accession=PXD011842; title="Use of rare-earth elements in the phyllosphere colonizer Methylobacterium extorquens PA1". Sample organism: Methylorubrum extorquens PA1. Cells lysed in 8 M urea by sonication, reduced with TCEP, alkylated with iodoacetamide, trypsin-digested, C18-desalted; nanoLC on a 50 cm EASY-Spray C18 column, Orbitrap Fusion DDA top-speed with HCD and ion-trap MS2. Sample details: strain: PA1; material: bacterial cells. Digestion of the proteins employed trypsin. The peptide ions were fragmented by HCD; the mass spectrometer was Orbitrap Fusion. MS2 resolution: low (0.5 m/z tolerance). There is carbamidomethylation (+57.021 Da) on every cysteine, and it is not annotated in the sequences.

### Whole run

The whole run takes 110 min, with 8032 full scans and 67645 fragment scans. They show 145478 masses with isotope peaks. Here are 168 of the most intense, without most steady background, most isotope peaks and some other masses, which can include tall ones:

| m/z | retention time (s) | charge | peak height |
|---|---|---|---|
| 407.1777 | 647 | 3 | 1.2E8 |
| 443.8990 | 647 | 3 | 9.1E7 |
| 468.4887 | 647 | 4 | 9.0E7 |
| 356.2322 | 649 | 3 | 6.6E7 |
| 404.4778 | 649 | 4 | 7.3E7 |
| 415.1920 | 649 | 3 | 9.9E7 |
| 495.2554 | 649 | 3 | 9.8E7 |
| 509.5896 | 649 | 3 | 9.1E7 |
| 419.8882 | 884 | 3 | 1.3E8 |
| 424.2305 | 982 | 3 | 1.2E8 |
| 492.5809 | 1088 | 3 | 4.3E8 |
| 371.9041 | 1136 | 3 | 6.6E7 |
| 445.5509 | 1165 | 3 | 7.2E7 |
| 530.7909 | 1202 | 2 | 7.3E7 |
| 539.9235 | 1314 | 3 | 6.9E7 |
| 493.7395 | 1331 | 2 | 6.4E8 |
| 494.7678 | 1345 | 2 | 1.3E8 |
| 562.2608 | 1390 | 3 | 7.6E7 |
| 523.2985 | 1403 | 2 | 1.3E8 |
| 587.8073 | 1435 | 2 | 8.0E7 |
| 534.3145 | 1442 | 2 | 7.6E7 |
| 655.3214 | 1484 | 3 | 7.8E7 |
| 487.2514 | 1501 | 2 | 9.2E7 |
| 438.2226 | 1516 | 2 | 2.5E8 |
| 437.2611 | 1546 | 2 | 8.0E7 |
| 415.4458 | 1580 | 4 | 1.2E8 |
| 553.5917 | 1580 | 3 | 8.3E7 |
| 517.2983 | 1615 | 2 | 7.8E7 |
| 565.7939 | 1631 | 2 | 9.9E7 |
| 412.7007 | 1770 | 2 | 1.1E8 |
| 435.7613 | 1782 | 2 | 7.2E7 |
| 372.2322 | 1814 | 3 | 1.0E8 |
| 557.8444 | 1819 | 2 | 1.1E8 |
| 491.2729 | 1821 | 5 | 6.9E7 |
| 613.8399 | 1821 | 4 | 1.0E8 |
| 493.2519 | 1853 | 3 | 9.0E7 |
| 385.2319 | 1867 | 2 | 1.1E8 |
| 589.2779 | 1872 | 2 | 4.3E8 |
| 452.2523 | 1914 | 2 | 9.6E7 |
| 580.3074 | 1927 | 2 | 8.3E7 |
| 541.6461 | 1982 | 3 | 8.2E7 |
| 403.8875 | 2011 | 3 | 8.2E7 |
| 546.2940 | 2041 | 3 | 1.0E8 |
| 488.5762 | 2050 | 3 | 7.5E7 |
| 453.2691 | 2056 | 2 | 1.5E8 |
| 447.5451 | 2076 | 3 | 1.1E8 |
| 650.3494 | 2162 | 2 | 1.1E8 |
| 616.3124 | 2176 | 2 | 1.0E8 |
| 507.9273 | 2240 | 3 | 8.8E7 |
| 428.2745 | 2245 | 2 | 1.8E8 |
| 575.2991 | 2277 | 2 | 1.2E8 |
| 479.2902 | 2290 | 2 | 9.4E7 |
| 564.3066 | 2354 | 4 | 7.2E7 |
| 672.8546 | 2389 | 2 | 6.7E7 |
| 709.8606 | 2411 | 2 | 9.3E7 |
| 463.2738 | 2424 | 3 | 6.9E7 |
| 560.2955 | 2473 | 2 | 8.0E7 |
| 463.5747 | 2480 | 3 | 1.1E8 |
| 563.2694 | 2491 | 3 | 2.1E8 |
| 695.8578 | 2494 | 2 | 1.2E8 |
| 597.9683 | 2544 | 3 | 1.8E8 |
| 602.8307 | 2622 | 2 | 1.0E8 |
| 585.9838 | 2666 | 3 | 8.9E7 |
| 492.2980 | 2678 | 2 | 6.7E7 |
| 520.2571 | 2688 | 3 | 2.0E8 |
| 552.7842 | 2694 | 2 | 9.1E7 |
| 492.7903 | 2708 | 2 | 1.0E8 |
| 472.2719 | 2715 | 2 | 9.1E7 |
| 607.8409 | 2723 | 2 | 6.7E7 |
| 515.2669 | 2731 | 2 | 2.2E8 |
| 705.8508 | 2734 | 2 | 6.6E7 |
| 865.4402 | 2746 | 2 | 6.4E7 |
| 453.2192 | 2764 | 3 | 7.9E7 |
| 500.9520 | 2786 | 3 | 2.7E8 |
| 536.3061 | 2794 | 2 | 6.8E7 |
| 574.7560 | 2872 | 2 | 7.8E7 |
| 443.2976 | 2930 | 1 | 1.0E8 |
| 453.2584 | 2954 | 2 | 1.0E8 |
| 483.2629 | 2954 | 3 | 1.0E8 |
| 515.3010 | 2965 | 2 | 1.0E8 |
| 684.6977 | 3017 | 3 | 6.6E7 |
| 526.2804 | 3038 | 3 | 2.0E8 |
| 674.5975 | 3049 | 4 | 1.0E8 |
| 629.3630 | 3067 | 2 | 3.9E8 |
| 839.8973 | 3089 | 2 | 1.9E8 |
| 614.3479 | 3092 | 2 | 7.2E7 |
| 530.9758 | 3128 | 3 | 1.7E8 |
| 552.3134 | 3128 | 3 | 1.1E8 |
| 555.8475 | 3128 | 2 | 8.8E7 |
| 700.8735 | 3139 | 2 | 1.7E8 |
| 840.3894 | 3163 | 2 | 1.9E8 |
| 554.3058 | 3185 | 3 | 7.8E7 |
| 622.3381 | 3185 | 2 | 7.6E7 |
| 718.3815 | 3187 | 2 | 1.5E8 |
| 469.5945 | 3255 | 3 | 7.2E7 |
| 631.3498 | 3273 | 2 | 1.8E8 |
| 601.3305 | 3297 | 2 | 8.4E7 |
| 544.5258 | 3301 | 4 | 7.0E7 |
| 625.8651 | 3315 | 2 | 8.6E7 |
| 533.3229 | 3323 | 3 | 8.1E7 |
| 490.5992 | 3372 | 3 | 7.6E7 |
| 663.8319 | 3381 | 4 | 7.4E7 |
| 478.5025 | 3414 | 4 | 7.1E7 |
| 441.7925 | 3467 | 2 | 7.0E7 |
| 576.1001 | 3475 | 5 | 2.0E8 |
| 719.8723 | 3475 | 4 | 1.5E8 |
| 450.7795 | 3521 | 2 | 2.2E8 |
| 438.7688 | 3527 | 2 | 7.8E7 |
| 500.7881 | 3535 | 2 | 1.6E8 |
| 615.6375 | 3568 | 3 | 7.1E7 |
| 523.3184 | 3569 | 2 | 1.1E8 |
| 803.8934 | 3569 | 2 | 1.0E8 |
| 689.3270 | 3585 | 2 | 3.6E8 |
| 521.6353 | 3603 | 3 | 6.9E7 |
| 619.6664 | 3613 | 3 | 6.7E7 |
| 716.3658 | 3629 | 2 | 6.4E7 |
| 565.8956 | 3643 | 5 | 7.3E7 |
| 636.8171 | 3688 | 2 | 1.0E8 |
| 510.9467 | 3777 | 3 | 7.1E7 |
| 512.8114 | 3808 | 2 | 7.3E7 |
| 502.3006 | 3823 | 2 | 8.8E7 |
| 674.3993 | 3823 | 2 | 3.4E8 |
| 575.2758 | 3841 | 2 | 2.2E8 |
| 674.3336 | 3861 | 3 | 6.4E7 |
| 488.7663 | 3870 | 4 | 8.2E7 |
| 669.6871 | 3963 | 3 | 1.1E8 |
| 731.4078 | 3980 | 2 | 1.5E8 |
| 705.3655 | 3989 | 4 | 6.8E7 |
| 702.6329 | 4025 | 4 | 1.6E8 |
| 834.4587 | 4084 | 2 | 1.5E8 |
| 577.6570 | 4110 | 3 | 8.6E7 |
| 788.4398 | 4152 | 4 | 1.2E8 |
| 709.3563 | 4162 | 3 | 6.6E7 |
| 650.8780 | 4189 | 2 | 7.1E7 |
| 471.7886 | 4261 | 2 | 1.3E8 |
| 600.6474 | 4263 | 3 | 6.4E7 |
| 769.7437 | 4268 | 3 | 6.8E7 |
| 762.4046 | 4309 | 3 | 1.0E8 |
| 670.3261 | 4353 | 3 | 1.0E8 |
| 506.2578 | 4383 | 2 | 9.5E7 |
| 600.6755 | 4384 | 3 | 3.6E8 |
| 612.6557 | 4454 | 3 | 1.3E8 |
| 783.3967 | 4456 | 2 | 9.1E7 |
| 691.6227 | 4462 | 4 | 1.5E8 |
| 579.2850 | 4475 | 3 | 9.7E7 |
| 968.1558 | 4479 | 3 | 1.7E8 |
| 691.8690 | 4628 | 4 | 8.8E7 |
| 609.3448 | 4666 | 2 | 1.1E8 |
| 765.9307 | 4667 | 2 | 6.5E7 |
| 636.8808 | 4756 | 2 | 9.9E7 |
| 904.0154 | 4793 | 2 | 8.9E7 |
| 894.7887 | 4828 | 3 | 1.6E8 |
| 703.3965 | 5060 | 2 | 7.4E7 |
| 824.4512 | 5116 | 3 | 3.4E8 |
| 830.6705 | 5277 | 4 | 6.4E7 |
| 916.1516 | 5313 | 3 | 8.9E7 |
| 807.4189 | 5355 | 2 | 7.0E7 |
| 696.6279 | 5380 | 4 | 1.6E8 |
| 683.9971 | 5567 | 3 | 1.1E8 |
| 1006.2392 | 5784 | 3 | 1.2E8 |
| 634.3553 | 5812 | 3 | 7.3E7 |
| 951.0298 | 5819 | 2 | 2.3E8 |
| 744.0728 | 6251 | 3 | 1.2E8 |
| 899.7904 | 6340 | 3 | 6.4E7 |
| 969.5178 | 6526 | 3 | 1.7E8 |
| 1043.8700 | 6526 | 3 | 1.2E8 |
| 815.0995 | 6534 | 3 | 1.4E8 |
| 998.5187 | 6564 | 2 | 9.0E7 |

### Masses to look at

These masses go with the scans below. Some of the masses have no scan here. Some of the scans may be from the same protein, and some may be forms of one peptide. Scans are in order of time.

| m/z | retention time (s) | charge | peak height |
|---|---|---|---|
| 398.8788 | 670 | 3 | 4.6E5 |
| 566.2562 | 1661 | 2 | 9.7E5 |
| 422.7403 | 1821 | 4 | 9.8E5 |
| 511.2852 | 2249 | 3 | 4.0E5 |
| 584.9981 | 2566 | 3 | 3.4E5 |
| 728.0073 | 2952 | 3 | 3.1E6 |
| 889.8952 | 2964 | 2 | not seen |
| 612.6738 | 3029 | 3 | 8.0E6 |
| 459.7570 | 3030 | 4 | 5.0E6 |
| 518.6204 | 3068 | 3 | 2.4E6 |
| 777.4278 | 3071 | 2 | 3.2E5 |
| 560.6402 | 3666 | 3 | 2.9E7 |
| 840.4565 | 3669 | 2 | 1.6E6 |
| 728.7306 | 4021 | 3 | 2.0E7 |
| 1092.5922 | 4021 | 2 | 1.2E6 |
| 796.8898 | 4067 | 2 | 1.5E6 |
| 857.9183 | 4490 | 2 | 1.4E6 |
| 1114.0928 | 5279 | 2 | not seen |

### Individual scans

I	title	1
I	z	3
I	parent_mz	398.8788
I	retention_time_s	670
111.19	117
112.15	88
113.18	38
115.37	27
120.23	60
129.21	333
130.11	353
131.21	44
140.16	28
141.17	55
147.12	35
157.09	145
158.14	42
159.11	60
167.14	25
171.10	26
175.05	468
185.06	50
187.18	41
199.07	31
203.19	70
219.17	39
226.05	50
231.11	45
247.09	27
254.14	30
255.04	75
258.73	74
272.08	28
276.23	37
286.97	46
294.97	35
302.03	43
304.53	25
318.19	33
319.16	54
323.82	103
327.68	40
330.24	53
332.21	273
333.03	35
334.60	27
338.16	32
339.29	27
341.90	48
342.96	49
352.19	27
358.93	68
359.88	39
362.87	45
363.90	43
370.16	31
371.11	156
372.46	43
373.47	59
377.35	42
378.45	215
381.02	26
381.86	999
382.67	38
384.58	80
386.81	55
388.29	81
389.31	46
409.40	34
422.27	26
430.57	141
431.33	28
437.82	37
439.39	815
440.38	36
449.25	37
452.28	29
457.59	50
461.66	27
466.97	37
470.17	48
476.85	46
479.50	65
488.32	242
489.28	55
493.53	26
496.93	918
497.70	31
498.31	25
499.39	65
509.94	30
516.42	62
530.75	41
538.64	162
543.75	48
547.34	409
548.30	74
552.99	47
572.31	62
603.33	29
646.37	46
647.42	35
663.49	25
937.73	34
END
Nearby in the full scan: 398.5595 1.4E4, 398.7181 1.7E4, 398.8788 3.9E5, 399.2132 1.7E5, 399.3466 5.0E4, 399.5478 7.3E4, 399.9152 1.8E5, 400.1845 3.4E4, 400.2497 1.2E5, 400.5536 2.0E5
Suggested sequence: TTDDVFKGRR 99%
From: Glutathione-dependent peroxiredoxin (BK022_06825, A0A1S1P7G3, Methylorubrum extorquens)
Fragment matches: y1-H2O (157.09), y1 or a2 (175.05), b2 (203.19), b3 (318.19), y5²⁺ (332.21), y3-NH3 (371.11), y6²⁺ (381.86), y3 (388.29), y7-H2O²⁺ (430.57), y7²⁺ (439.39), y8²⁺ (496.93), y4 (516.42), y9-H2O²⁺ or y9-NH3²⁺ (538.64), y9²⁺ (547.34), y5 (663.49)

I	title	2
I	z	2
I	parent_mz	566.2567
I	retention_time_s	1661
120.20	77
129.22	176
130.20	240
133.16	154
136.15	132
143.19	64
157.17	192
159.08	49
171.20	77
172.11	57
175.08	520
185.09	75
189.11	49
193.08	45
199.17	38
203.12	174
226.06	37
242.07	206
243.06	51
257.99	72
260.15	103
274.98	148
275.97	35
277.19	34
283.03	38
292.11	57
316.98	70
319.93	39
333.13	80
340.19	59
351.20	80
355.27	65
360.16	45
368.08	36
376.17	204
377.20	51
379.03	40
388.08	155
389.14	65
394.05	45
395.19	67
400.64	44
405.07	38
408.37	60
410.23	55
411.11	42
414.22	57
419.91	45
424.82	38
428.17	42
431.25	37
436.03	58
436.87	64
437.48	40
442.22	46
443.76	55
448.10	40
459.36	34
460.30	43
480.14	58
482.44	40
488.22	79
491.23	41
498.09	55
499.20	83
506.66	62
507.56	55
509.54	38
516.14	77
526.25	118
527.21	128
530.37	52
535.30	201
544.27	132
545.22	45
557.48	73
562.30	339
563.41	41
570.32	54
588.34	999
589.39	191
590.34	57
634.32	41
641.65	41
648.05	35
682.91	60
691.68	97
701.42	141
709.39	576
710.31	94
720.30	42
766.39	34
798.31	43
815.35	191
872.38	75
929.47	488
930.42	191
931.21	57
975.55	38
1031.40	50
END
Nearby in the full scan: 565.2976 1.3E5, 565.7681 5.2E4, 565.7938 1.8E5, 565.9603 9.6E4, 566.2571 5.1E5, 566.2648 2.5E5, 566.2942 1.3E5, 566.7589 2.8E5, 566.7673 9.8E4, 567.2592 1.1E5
Suggested sequence: TTGYFNDSAR 99%
From: Lipoprotein (KEC54_11535, A0AAX3WKP3, Methylorubrum extorquens)
Fragment matches: Imm-F (120.20), Imm-Y (136.15), y1-H2O (157.17), y1 or a2 (175.08), b2-H2O (185.09), b2 (203.12), b3-H2O (242.07), b3 (260.15), y3 (333.13), a4 (395.19), y4-NH3 (431.25), y5-H2O (544.27), y5 (562.30), y5+i (563.41), b5 (570.32), y6 (709.39), y6+i (710.31), y7 (872.38), y8 (929.47), y8+i (930.42)

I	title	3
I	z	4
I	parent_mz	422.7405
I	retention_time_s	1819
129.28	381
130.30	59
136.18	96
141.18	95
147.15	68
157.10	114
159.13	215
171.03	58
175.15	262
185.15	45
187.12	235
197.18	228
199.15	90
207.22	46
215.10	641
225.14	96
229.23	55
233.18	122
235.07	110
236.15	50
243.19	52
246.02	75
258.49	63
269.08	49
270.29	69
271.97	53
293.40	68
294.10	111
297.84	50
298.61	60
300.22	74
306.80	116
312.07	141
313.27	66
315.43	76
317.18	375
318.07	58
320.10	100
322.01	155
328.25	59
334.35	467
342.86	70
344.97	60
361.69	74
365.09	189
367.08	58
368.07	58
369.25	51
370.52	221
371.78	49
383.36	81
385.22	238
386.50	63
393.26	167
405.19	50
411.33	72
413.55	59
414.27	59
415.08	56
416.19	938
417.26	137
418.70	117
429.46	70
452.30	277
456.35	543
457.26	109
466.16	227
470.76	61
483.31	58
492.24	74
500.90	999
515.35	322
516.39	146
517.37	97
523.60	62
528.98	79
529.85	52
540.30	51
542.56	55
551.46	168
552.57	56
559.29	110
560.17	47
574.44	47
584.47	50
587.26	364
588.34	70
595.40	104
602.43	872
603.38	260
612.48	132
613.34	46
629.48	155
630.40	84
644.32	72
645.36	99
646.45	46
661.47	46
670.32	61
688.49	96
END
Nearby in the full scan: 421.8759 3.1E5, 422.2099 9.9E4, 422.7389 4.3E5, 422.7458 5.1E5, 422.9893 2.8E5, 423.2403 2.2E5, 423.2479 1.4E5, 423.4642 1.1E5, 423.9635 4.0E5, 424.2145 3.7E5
Suggested sequence: RLDAMTPYKPALRR 99%
From: Putative transcriptional regulator, TetR family (KEC54_21235, A0A1P8QQF8, Methylorubrum extorquens)
Fragment matches: Imm-Y (136.18), y1-H2O (157.10), y1 (175.15), b2 (270.29), y5²⁺ (306.80), y8³⁺ (334.35), b3 (385.22), b7²⁺ (393.26), y7²⁺ (452.30), b4 (456.35), b4+i (457.26), y8²⁺ (500.90), y4 (515.35), y4+i (516.39), y9²⁺ (551.46), a5 (559.29), b5 (587.26), b5+i (588.34), y5-NH3 (595.40), y5 (612.48), y5+i (613.34)

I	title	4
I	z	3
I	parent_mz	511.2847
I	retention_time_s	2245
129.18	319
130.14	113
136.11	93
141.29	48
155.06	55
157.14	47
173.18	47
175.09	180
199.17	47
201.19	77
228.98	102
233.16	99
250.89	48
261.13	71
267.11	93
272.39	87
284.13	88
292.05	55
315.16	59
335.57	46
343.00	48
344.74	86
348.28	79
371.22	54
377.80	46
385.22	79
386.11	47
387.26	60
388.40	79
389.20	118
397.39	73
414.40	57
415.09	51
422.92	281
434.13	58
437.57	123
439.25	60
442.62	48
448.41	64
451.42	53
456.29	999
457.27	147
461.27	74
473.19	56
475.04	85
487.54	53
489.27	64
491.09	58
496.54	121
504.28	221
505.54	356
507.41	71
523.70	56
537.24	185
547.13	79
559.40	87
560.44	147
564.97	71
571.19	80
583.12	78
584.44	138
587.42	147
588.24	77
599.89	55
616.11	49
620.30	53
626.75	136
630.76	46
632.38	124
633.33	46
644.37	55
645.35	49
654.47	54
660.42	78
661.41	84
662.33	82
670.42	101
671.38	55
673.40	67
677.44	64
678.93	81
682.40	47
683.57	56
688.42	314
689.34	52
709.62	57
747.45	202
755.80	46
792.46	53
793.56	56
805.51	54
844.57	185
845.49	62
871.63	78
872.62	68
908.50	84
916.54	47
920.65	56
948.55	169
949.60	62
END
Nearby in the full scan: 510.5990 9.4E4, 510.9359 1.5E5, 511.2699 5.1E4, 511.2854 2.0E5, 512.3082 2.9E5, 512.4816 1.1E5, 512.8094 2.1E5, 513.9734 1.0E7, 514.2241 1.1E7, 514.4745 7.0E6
Relative to scan 3, this peptide measures about 156.10 Da lighter. Shared peaks include scan 3's b3 and y1. Shifted by that mass, divided by the ion's charge: that scan's y8²⁺ to 422.92 (y7²⁺ here).
Suggested sequence: RLDAMTPYKPALR 99%
From: Putative transcriptional regulator, TetR family (KEC54_21235, A0A1P8QQF8, Methylorubrum extorquens)
Fragment matches: a1 (129.18), Imm-Y (136.11), y1-H2O (157.14), y1 (175.09), b4²⁺ or y4²⁺ (228.98), b6²⁺ (344.74), b3 (385.22), y7²⁺ (422.92), y4 or b4 (456.29), b8²⁺ (475.04), prec-H2O³⁺ (505.54), a5 (559.40), y5 (584.44), b5 or b10²⁺ (587.42), b6-H2O or b12-H2O²⁺ (670.42), b6 or y12²⁺ (688.42), y6 (747.45), y7 (844.57), y7+i (845.49), b8 (948.55), b8+i (949.60)

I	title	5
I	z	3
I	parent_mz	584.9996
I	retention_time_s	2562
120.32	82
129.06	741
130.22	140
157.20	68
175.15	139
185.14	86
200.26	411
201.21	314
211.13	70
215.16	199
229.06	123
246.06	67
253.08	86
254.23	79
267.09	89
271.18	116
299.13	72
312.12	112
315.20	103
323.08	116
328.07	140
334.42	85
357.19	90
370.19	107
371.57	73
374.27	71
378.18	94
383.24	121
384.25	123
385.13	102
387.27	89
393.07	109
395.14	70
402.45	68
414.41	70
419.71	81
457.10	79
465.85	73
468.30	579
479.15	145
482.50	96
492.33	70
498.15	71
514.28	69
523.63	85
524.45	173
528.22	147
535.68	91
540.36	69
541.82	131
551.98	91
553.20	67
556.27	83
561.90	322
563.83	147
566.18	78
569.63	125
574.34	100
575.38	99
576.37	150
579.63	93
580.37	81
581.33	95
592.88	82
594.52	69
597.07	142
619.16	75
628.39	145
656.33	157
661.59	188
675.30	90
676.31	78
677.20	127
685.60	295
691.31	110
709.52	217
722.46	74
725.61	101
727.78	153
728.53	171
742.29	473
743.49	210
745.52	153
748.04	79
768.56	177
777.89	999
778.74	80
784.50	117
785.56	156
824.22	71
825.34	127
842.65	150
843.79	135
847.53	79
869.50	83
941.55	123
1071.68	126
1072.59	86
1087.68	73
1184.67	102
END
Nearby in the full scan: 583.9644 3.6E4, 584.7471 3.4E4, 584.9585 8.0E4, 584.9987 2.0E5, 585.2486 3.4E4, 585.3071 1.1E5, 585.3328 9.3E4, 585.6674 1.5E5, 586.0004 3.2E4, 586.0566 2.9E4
Suggested sequence: AKALNALDSCKLPRPV 99%
From: Lipoprotein (KEC54_11535, A0AAX3WKP3, Methylorubrum extorquens)
Fragment matches: b2 (200.26), y2 (215.16), b3 (271.18), b4 (384.25), y4 (468.30), y8²⁺ (479.15), b5 (498.15), y5 (581.33), y10²⁺ (592.88), y11²⁺ (628.39), y12²⁺ (685.60), y6 (709.52), y13²⁺ (742.29), y14²⁺ (777.89), y7 (869.50), y9 (1071.68), y9+i (1072.59), y10 (1184.67)

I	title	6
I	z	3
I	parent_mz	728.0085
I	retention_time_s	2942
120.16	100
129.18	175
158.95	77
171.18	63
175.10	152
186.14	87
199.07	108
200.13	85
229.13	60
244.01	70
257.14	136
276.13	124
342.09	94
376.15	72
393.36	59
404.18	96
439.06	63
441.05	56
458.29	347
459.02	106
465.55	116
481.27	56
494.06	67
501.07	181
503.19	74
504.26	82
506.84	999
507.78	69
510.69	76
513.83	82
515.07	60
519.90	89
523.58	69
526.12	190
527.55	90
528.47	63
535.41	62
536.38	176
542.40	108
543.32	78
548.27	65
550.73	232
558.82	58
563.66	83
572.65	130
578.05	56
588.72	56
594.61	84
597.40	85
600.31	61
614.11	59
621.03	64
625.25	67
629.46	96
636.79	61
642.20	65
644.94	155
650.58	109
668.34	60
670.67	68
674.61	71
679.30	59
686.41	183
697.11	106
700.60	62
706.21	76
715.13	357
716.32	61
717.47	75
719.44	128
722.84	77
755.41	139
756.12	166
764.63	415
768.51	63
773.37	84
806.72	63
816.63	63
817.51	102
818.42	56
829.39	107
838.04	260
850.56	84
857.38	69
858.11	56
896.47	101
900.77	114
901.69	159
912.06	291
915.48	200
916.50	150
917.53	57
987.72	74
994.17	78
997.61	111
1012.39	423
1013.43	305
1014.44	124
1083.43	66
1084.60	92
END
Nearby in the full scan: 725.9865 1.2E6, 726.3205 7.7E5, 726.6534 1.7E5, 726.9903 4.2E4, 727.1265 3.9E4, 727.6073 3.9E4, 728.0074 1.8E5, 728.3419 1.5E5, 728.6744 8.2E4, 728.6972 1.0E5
Suggested sequence: FQKVPEDALAAPCGCYAER 99%
From: Lipoprotein (KEC54_11535, A0AAX3WKP3, Methylorubrum extorquens)
Fragment matches: y1 (175.10), b2 (276.13), b3 (404.18), b8²⁺ or y7²⁺ (458.29), y8²⁺ (506.84), y9²⁺ (542.40), b5 (600.31), y6 (755.41), b8 (915.48), b8+i (916.50), y8 (1012.39), y8+i (1013.43), y9 (1083.43)

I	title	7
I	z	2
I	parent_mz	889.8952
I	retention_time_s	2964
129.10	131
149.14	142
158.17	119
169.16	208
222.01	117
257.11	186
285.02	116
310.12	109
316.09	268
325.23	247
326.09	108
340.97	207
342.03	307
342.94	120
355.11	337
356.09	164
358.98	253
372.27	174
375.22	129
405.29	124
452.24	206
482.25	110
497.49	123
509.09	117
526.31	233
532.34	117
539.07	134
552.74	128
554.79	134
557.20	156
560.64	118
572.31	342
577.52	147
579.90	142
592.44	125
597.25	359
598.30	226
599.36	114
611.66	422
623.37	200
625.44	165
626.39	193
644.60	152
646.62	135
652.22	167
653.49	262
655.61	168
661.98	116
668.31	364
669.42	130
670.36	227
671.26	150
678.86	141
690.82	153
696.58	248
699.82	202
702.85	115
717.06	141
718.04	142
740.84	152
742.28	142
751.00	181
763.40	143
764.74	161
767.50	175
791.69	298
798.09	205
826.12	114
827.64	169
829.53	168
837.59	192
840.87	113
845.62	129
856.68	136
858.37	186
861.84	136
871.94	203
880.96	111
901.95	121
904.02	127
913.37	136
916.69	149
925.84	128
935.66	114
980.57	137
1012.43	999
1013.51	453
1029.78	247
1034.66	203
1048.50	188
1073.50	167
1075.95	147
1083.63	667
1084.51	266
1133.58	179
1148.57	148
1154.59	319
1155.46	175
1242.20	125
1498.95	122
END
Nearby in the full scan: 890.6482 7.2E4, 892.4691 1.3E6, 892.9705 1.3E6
Suggested sequence: VPEDALAAPCGCYAER 90%
From: Lipoprotein (KEC54_11535, A0AAX3WKP3, Methylorubrum extorquens)
Fragment matches: y1-NH3 (158.17), a2 (169.16), y3 (375.22), b6 (625.44), b7 (696.58), b8 (767.50), prec-H2O²⁺ (880.96), y8 (1012.43), y8+i (1013.51), y9 (1083.63), y9+i (1084.51), y10 (1154.59), y10+i (1155.46)

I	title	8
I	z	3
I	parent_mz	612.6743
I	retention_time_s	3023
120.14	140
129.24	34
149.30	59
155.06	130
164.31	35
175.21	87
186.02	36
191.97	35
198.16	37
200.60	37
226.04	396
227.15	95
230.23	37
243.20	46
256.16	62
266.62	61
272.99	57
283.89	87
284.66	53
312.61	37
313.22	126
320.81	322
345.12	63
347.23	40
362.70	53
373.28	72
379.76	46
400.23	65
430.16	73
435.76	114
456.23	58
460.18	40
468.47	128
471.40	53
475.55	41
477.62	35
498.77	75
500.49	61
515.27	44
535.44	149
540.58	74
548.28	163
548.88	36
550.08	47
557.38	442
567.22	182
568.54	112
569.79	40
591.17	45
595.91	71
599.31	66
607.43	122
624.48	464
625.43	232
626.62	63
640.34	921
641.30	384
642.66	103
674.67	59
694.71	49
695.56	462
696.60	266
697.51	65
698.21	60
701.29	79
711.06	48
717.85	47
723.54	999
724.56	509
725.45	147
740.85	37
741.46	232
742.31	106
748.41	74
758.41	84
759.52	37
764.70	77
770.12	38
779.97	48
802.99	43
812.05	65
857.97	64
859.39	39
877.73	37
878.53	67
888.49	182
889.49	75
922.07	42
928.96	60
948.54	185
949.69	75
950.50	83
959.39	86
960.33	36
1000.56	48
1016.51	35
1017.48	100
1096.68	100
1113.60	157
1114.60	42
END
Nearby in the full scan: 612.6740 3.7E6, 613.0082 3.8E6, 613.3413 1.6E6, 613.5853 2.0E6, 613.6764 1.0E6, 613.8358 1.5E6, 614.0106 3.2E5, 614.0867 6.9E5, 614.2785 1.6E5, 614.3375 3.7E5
Suggested sequence: RVVLVGVPGAFTPACHR 99%
From: Glutathione-dependent peroxiredoxin (BK022_06825, A0A1S1P7G3, Methylorubrum extorquens)
Fragment matches: Imm-F (120.14), y1 (175.21), b2 (256.16), y8³⁺ or y5²⁺ (320.81), b4 (468.47), b11²⁺ or y10-H2O²⁺ (548.28), y10²⁺ (557.38), b6 (624.48), b6+i (625.43), y5 (640.34), y5+i (641.30), a7 (695.56), b7 (723.54), b7+i (724.56), y6 or y14²⁺ (741.46), b9 (877.73), y7 (888.49), y7+i (889.49), b10 (948.54), b10+i (949.69), y8 (959.39), y8+i (960.33), y9 (1016.51), y10 (1113.60), y10+i (1114.60)

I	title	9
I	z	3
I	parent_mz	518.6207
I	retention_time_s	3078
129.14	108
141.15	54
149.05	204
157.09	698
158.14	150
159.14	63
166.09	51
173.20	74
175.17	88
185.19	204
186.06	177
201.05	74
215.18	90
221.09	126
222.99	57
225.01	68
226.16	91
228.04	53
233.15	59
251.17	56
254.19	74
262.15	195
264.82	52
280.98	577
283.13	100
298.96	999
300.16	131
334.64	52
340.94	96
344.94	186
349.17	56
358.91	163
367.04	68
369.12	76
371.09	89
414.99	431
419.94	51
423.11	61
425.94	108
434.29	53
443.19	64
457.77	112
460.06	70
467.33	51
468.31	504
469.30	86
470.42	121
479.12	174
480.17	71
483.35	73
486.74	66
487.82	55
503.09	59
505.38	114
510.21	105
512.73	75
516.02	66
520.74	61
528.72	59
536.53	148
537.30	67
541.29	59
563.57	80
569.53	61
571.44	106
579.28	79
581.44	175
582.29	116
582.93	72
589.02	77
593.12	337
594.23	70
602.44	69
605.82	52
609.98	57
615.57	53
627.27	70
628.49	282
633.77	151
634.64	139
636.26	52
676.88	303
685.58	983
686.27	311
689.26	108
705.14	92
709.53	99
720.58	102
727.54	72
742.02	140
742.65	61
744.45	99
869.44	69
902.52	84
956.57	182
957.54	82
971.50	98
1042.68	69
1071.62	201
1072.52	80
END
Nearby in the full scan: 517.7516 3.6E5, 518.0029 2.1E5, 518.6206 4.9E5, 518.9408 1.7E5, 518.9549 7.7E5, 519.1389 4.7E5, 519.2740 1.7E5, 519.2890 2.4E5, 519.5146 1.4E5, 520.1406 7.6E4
Relative to scan 5, the neutral mass is about 199.14 Da lighter. Recurring here: scan 5's y4, y5, y6, y9, y10²⁺, y11²⁺, y12²⁺ and y13²⁺. Moved by the same mass: that scan's b4 to 185.19 (b2 here).
Suggested sequence: ALNALDSCKLPRPV 99%
From: Lipoprotein (KEC54_11535, A0AAX3WKP3, Methylorubrum extorquens)
Fragment matches: a2 (157.09), b2 (185.19), y2 (215.18), y4 (468.31), y4+i (469.30), b5 (483.35), y9²⁺ (536.53), y5 (581.44), y10²⁺ (593.12), y11²⁺ (628.49), y12²⁺ (685.58), y6 (709.53), y13²⁺ (742.02), y8 (956.57), y8+i (957.54), y9 (1071.62), y9+i (1072.52)

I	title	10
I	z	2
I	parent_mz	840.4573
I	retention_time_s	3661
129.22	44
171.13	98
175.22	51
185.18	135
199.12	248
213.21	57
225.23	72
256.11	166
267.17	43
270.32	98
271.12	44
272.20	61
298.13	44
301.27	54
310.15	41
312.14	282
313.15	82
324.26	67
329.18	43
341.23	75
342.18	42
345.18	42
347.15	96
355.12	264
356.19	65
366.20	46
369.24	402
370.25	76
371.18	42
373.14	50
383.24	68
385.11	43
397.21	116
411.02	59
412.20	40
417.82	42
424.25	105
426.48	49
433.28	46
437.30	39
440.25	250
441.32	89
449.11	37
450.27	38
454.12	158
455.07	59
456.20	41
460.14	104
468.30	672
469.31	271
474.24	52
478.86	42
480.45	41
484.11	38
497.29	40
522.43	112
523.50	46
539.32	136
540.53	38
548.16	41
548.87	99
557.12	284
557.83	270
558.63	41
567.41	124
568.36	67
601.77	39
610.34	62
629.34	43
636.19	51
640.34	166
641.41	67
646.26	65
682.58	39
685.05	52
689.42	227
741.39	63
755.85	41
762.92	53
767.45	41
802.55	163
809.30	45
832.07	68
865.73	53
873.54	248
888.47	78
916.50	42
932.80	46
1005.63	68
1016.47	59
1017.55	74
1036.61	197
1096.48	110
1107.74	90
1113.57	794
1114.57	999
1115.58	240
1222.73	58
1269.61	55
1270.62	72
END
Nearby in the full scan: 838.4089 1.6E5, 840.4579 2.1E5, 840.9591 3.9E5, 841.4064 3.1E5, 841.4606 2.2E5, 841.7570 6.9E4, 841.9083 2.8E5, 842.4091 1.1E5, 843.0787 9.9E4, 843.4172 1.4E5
Against scan 8, the neutral mass is about 156.10 Da lighter. Shared peaks include scan 8's y1, y5, y7, y9 and y10. Shifted by that mass: scan 8's b6 to 468.30 (b5 here), b7 to 567.41 (b6 here).
Suggested sequence: VVLVGVPGAFTPACHR 99%
From: Glutathione-dependent peroxiredoxin (BK022_06825, A0A1S1P7G3, Methylorubrum extorquens)
Fragment matches: a2 (171.13), y1 (175.22), b2 (199.12), y2 or b3 (312.14), a4 (383.24), a5 (440.25), b5-H2O (450.27), y3-H2O (454.12), b5 (468.30), b5+i (469.31), a6 (539.32), b6 (567.41), y5 (640.34), y5+i (641.41), y7 (888.47), y9 (1016.47), y10-NH3 (1096.48), y10 (1113.57), y12 (1269.61)

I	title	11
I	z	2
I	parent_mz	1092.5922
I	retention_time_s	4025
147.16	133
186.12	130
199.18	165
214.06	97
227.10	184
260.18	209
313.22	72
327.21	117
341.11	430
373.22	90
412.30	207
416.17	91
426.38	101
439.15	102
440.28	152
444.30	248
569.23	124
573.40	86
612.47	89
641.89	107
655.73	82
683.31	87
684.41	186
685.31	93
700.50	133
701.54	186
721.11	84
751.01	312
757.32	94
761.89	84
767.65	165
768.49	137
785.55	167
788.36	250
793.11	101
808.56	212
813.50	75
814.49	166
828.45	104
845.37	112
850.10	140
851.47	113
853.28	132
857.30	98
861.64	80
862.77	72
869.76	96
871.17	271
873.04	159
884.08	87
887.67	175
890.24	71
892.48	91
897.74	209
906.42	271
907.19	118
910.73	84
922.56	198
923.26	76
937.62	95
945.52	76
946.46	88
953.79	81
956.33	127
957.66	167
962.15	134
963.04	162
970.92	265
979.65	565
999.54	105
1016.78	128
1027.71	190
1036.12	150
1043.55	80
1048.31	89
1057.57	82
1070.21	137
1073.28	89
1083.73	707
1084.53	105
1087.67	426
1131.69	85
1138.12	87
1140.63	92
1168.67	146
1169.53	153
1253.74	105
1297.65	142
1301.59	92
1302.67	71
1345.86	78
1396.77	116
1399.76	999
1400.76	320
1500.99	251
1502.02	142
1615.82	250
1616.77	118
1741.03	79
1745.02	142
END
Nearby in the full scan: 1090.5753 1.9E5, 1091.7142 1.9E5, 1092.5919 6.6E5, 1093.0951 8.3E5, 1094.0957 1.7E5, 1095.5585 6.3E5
Suggested sequence: ILNVEDTPSKAEVSGAEALLK 99%
From: Glutathione-dependent peroxiredoxin (BK022_06825, A0A1S1P7G3, Methylorubrum extorquens)
Fragment matches: y1 (147.16), a2 (199.18), b2 (227.10), y2 (260.18), a3 (313.22), b3 (341.11), y3 (373.22), a4 (412.30), y4-H2O (426.38), b4 (440.28), y4 (444.30), b5 (569.23), y5 (573.40), y7-H2O (683.31), b6 (684.41), b6+i (685.31), y14²⁺ (700.50), y7 (701.54), y15²⁺ (751.01), a7 (757.32), b7 (785.55), y8 (788.36), y16²⁺ (808.56), y17²⁺ (873.04), y9 (887.67), y18²⁺ (922.56), y19²⁺ (979.65), y10-NH3 (999.54), y10 (1016.78), y20²⁺ (1036.12), prec-H2O²⁺ (1083.73), y11 (1087.67), b11 (1168.67), b12 (1297.65), b13 (1396.77), y14 (1399.76), y14+i (1400.76), y15 (1500.99), y15+i (1502.02), y16 (1615.82), y16+i (1616.77), b17 (1741.03), y17 (1745.02)

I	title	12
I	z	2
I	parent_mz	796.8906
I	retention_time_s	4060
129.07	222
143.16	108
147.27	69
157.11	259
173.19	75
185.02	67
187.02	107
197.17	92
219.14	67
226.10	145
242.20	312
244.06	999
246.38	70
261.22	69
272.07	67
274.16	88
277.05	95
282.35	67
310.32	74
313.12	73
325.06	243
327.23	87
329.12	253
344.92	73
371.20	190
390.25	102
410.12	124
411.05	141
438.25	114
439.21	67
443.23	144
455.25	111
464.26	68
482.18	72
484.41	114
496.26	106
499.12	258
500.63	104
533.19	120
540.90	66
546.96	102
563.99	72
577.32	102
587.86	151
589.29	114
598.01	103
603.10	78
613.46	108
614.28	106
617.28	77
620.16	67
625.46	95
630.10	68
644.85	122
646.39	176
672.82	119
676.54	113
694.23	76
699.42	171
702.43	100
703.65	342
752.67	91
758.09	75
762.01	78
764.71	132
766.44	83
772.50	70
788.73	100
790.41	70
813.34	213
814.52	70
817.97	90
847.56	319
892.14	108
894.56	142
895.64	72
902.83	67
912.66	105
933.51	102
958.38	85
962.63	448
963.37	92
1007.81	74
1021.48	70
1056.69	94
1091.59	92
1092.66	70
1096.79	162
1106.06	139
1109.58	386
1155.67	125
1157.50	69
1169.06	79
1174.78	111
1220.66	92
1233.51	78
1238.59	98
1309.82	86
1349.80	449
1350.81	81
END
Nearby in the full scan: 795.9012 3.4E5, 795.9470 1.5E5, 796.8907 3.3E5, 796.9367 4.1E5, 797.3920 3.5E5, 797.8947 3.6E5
Suggested sequence: AIGLEM(ox)DGSGFGLGPR 99%
From: Glutathione-dependent peroxiredoxin (BK022_06825, A0A1S1P7G3, Methylorubrum extorquens)
Fragment matches: a2 or y1-H2O (157.11), b2 (185.02), b3 (242.20), y2 (272.07), a4 (327.23), y3 (329.12), b5 (484.41), y5 (499.12), b6-H2O (613.46), y6 (646.39), y13²⁺ (676.54), y7 (703.65), y8-H2O (772.50), y8 (790.41), y9 (847.56), y10 (962.63), y11-H2O (1091.59), y11 (1109.58), y12-H2O (1220.66), y12 (1238.59)

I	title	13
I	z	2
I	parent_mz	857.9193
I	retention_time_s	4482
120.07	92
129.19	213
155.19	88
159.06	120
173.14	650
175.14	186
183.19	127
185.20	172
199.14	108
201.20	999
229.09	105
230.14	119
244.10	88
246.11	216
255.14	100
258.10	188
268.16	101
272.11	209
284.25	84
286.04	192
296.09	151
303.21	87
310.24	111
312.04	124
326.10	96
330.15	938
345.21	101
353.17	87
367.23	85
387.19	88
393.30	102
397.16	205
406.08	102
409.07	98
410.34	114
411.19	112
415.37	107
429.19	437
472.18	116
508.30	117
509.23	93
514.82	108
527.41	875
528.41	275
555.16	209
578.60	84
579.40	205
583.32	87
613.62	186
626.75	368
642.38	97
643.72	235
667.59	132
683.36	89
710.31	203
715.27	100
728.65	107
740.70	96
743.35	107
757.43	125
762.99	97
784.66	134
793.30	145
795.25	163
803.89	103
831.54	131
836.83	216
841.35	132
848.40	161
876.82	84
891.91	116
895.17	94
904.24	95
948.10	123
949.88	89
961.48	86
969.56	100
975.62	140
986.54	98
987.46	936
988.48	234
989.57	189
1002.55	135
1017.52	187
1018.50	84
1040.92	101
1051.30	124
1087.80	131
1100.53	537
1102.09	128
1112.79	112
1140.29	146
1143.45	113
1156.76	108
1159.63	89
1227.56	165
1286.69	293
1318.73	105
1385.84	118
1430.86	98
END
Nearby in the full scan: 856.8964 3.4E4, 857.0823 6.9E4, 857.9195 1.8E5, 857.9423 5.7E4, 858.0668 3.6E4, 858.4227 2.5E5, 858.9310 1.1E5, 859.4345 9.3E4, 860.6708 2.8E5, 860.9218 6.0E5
Suggested sequence: TVEVWLDDDDPALAR 99%
From: Putative transcriptional regulator, TetR family (KEC54_21235, A0A1P8QQF8, Methylorubrum extorquens)
Fragment matches: Imm-W (159.06), a2 (173.14), y1 (175.14), b2-H2O (183.19), b2 (201.20), y2 (246.11), b3-H2O (312.04), b3 (330.15), b4 (429.19), y5 (527.41), y5+i (528.41), y6 (642.38), b6-H2O (710.31), y7 (757.43), y9 (987.46), y9+i (988.48), y10 (1100.53), y11 (1286.69), y12 (1385.84)

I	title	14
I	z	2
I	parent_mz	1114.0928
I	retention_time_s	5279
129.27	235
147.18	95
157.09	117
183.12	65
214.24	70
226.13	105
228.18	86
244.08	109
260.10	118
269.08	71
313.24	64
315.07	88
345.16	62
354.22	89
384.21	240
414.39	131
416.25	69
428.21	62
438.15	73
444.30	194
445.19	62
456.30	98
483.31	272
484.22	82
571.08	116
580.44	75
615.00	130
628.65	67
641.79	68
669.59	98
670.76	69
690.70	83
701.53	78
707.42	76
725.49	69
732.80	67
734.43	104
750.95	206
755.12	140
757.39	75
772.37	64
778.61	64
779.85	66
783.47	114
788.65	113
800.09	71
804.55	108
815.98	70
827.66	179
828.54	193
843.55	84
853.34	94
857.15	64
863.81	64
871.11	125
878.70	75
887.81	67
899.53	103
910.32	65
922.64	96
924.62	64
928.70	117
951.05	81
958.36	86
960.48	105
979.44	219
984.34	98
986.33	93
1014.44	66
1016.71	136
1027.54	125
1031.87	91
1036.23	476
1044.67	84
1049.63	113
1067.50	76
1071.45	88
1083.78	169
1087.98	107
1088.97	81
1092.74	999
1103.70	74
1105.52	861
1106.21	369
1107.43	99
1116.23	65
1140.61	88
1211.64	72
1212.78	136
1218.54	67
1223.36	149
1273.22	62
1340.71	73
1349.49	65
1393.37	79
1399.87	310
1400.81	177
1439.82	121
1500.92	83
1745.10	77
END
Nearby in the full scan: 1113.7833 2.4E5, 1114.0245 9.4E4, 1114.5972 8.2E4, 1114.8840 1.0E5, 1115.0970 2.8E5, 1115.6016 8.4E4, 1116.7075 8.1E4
Compared with scan 11, this peptide measures about 43.00 Da heavier. The peaks in common include that scan's y9, y10, y14, y15, y15²⁺, y17, y18²⁺ and y20²⁺. Shifted by that mass: that scan's b3 to 384.21, b4 to 483.31, b7 to 828.54, b11 to 1211.64, b12 to 1340.71.
Suggested sequence: (carb)-ILNVEDTPSKAEVSGAEALLK 90%
From: Glutathione-dependent peroxiredoxin (BK022_06825, A0A1S1P7G3, Methylorubrum extorquens)
Fragment matches: a1 or y1-H2O (129.27), y1 (147.18), b1 (157.09), y2 (260.10), b3 (384.21), y4 (444.30), y4+i (445.19), b4 (483.31), b4+i (484.22), b10²⁺ (571.08), y7 (701.53), y15²⁺ (750.95), y8 (788.65), b7 (828.54), y9 (887.81), y18²⁺ (922.64), y10 (1016.71), y20²⁺ (1036.23), prec-H2O²⁺ (1105.52), b10 (1140.61), b11 (1211.64), b12 (1340.71), y14 (1399.87), y14+i (1400.81), b13 (1439.82), y15 (1500.92), y17 (1745.10)

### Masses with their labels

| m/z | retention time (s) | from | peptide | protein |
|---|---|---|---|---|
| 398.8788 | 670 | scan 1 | TTDDVFKGRR | Glutathione-dependent peroxiredoxin (A0A1S1P7G3) |
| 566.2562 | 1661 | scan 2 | TTGYFNDSAR | Lipoprotein (A0AAX3WKP3) |
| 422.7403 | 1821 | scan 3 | RLDAMTPYKPALRR | Putative transcriptional regulator, TetR family (A0A1P8QQF8) |
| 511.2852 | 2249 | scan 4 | RLDAMTPYKPALR | Putative transcriptional regulator, TetR family (A0A1P8QQF8) |
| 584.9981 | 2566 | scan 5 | AKALNALDSCKLPRPV | Lipoprotein (A0AAX3WKP3) |
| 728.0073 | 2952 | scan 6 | FQKVPEDALAAPCGCYAER | Lipoprotein (A0AAX3WKP3) |
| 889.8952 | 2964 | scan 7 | VPEDALAAPCGCYAER | Lipoprotein (A0AAX3WKP3) |
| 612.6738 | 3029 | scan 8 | RVVLVGVPGAFTPACHR | Glutathione-dependent peroxiredoxin (A0A1S1P7G3) |
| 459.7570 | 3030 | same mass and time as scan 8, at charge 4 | RVVLVGVPGAFTPACHR | Glutathione-dependent peroxiredoxin (A0A1S1P7G3) |
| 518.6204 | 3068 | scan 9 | ALNALDSCKLPRPV | Lipoprotein (A0AAX3WKP3) |
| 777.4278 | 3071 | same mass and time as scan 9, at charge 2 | ALNALDSCKLPRPV | Lipoprotein (A0AAX3WKP3) |
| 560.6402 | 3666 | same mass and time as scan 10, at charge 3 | VVLVGVPGAFTPACHR | Glutathione-dependent peroxiredoxin (A0A1S1P7G3) |
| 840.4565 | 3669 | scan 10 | VVLVGVPGAFTPACHR | Glutathione-dependent peroxiredoxin (A0A1S1P7G3) |
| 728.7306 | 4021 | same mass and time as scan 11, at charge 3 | ILNVEDTPSKAEVSGAEALLK | Glutathione-dependent peroxiredoxin (A0A1S1P7G3) |
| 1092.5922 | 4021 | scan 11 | ILNVEDTPSKAEVSGAEALLK | Glutathione-dependent peroxiredoxin (A0A1S1P7G3) |
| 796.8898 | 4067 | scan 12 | AIGLEM(ox)DGSGFGLGPR | Glutathione-dependent peroxiredoxin (A0A1S1P7G3) |
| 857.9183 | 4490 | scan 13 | TVEVWLDDDDPALAR | Putative transcriptional regulator, TetR family (A0A1P8QQF8) |
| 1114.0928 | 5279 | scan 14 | (carb)-ILNVEDTPSKAEVSGAEALLK | Glutathione-dependent peroxiredoxin (A0A1S1P7G3) |

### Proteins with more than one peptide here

- Scans 1, 8, 10, 11, 12 and 14: 5 peptides of Glutathione-dependent peroxiredoxin (BK022_06825, A0A1S1P7G3, Methylorubrum extorquens). These scans cover residues 26-51, 108-123 and 138-158 of its 160 residues.
- Scans 2, 5, 6, 7 and 9: 5 peptides of Lipoprotein (KEC54_11535, A0AAX3WKP3, Methylorubrum extorquens). These scans cover residues 68-86 and 101-126 of its 126 residues.
- Scans 3, 4 and 13: 3 peptides of Putative transcriptional regulator, TetR family (KEC54_21235, A0A1P8QQF8, Methylorubrum extorquens). These scans cover residues 115-128 and 181-195 of its 257 residues.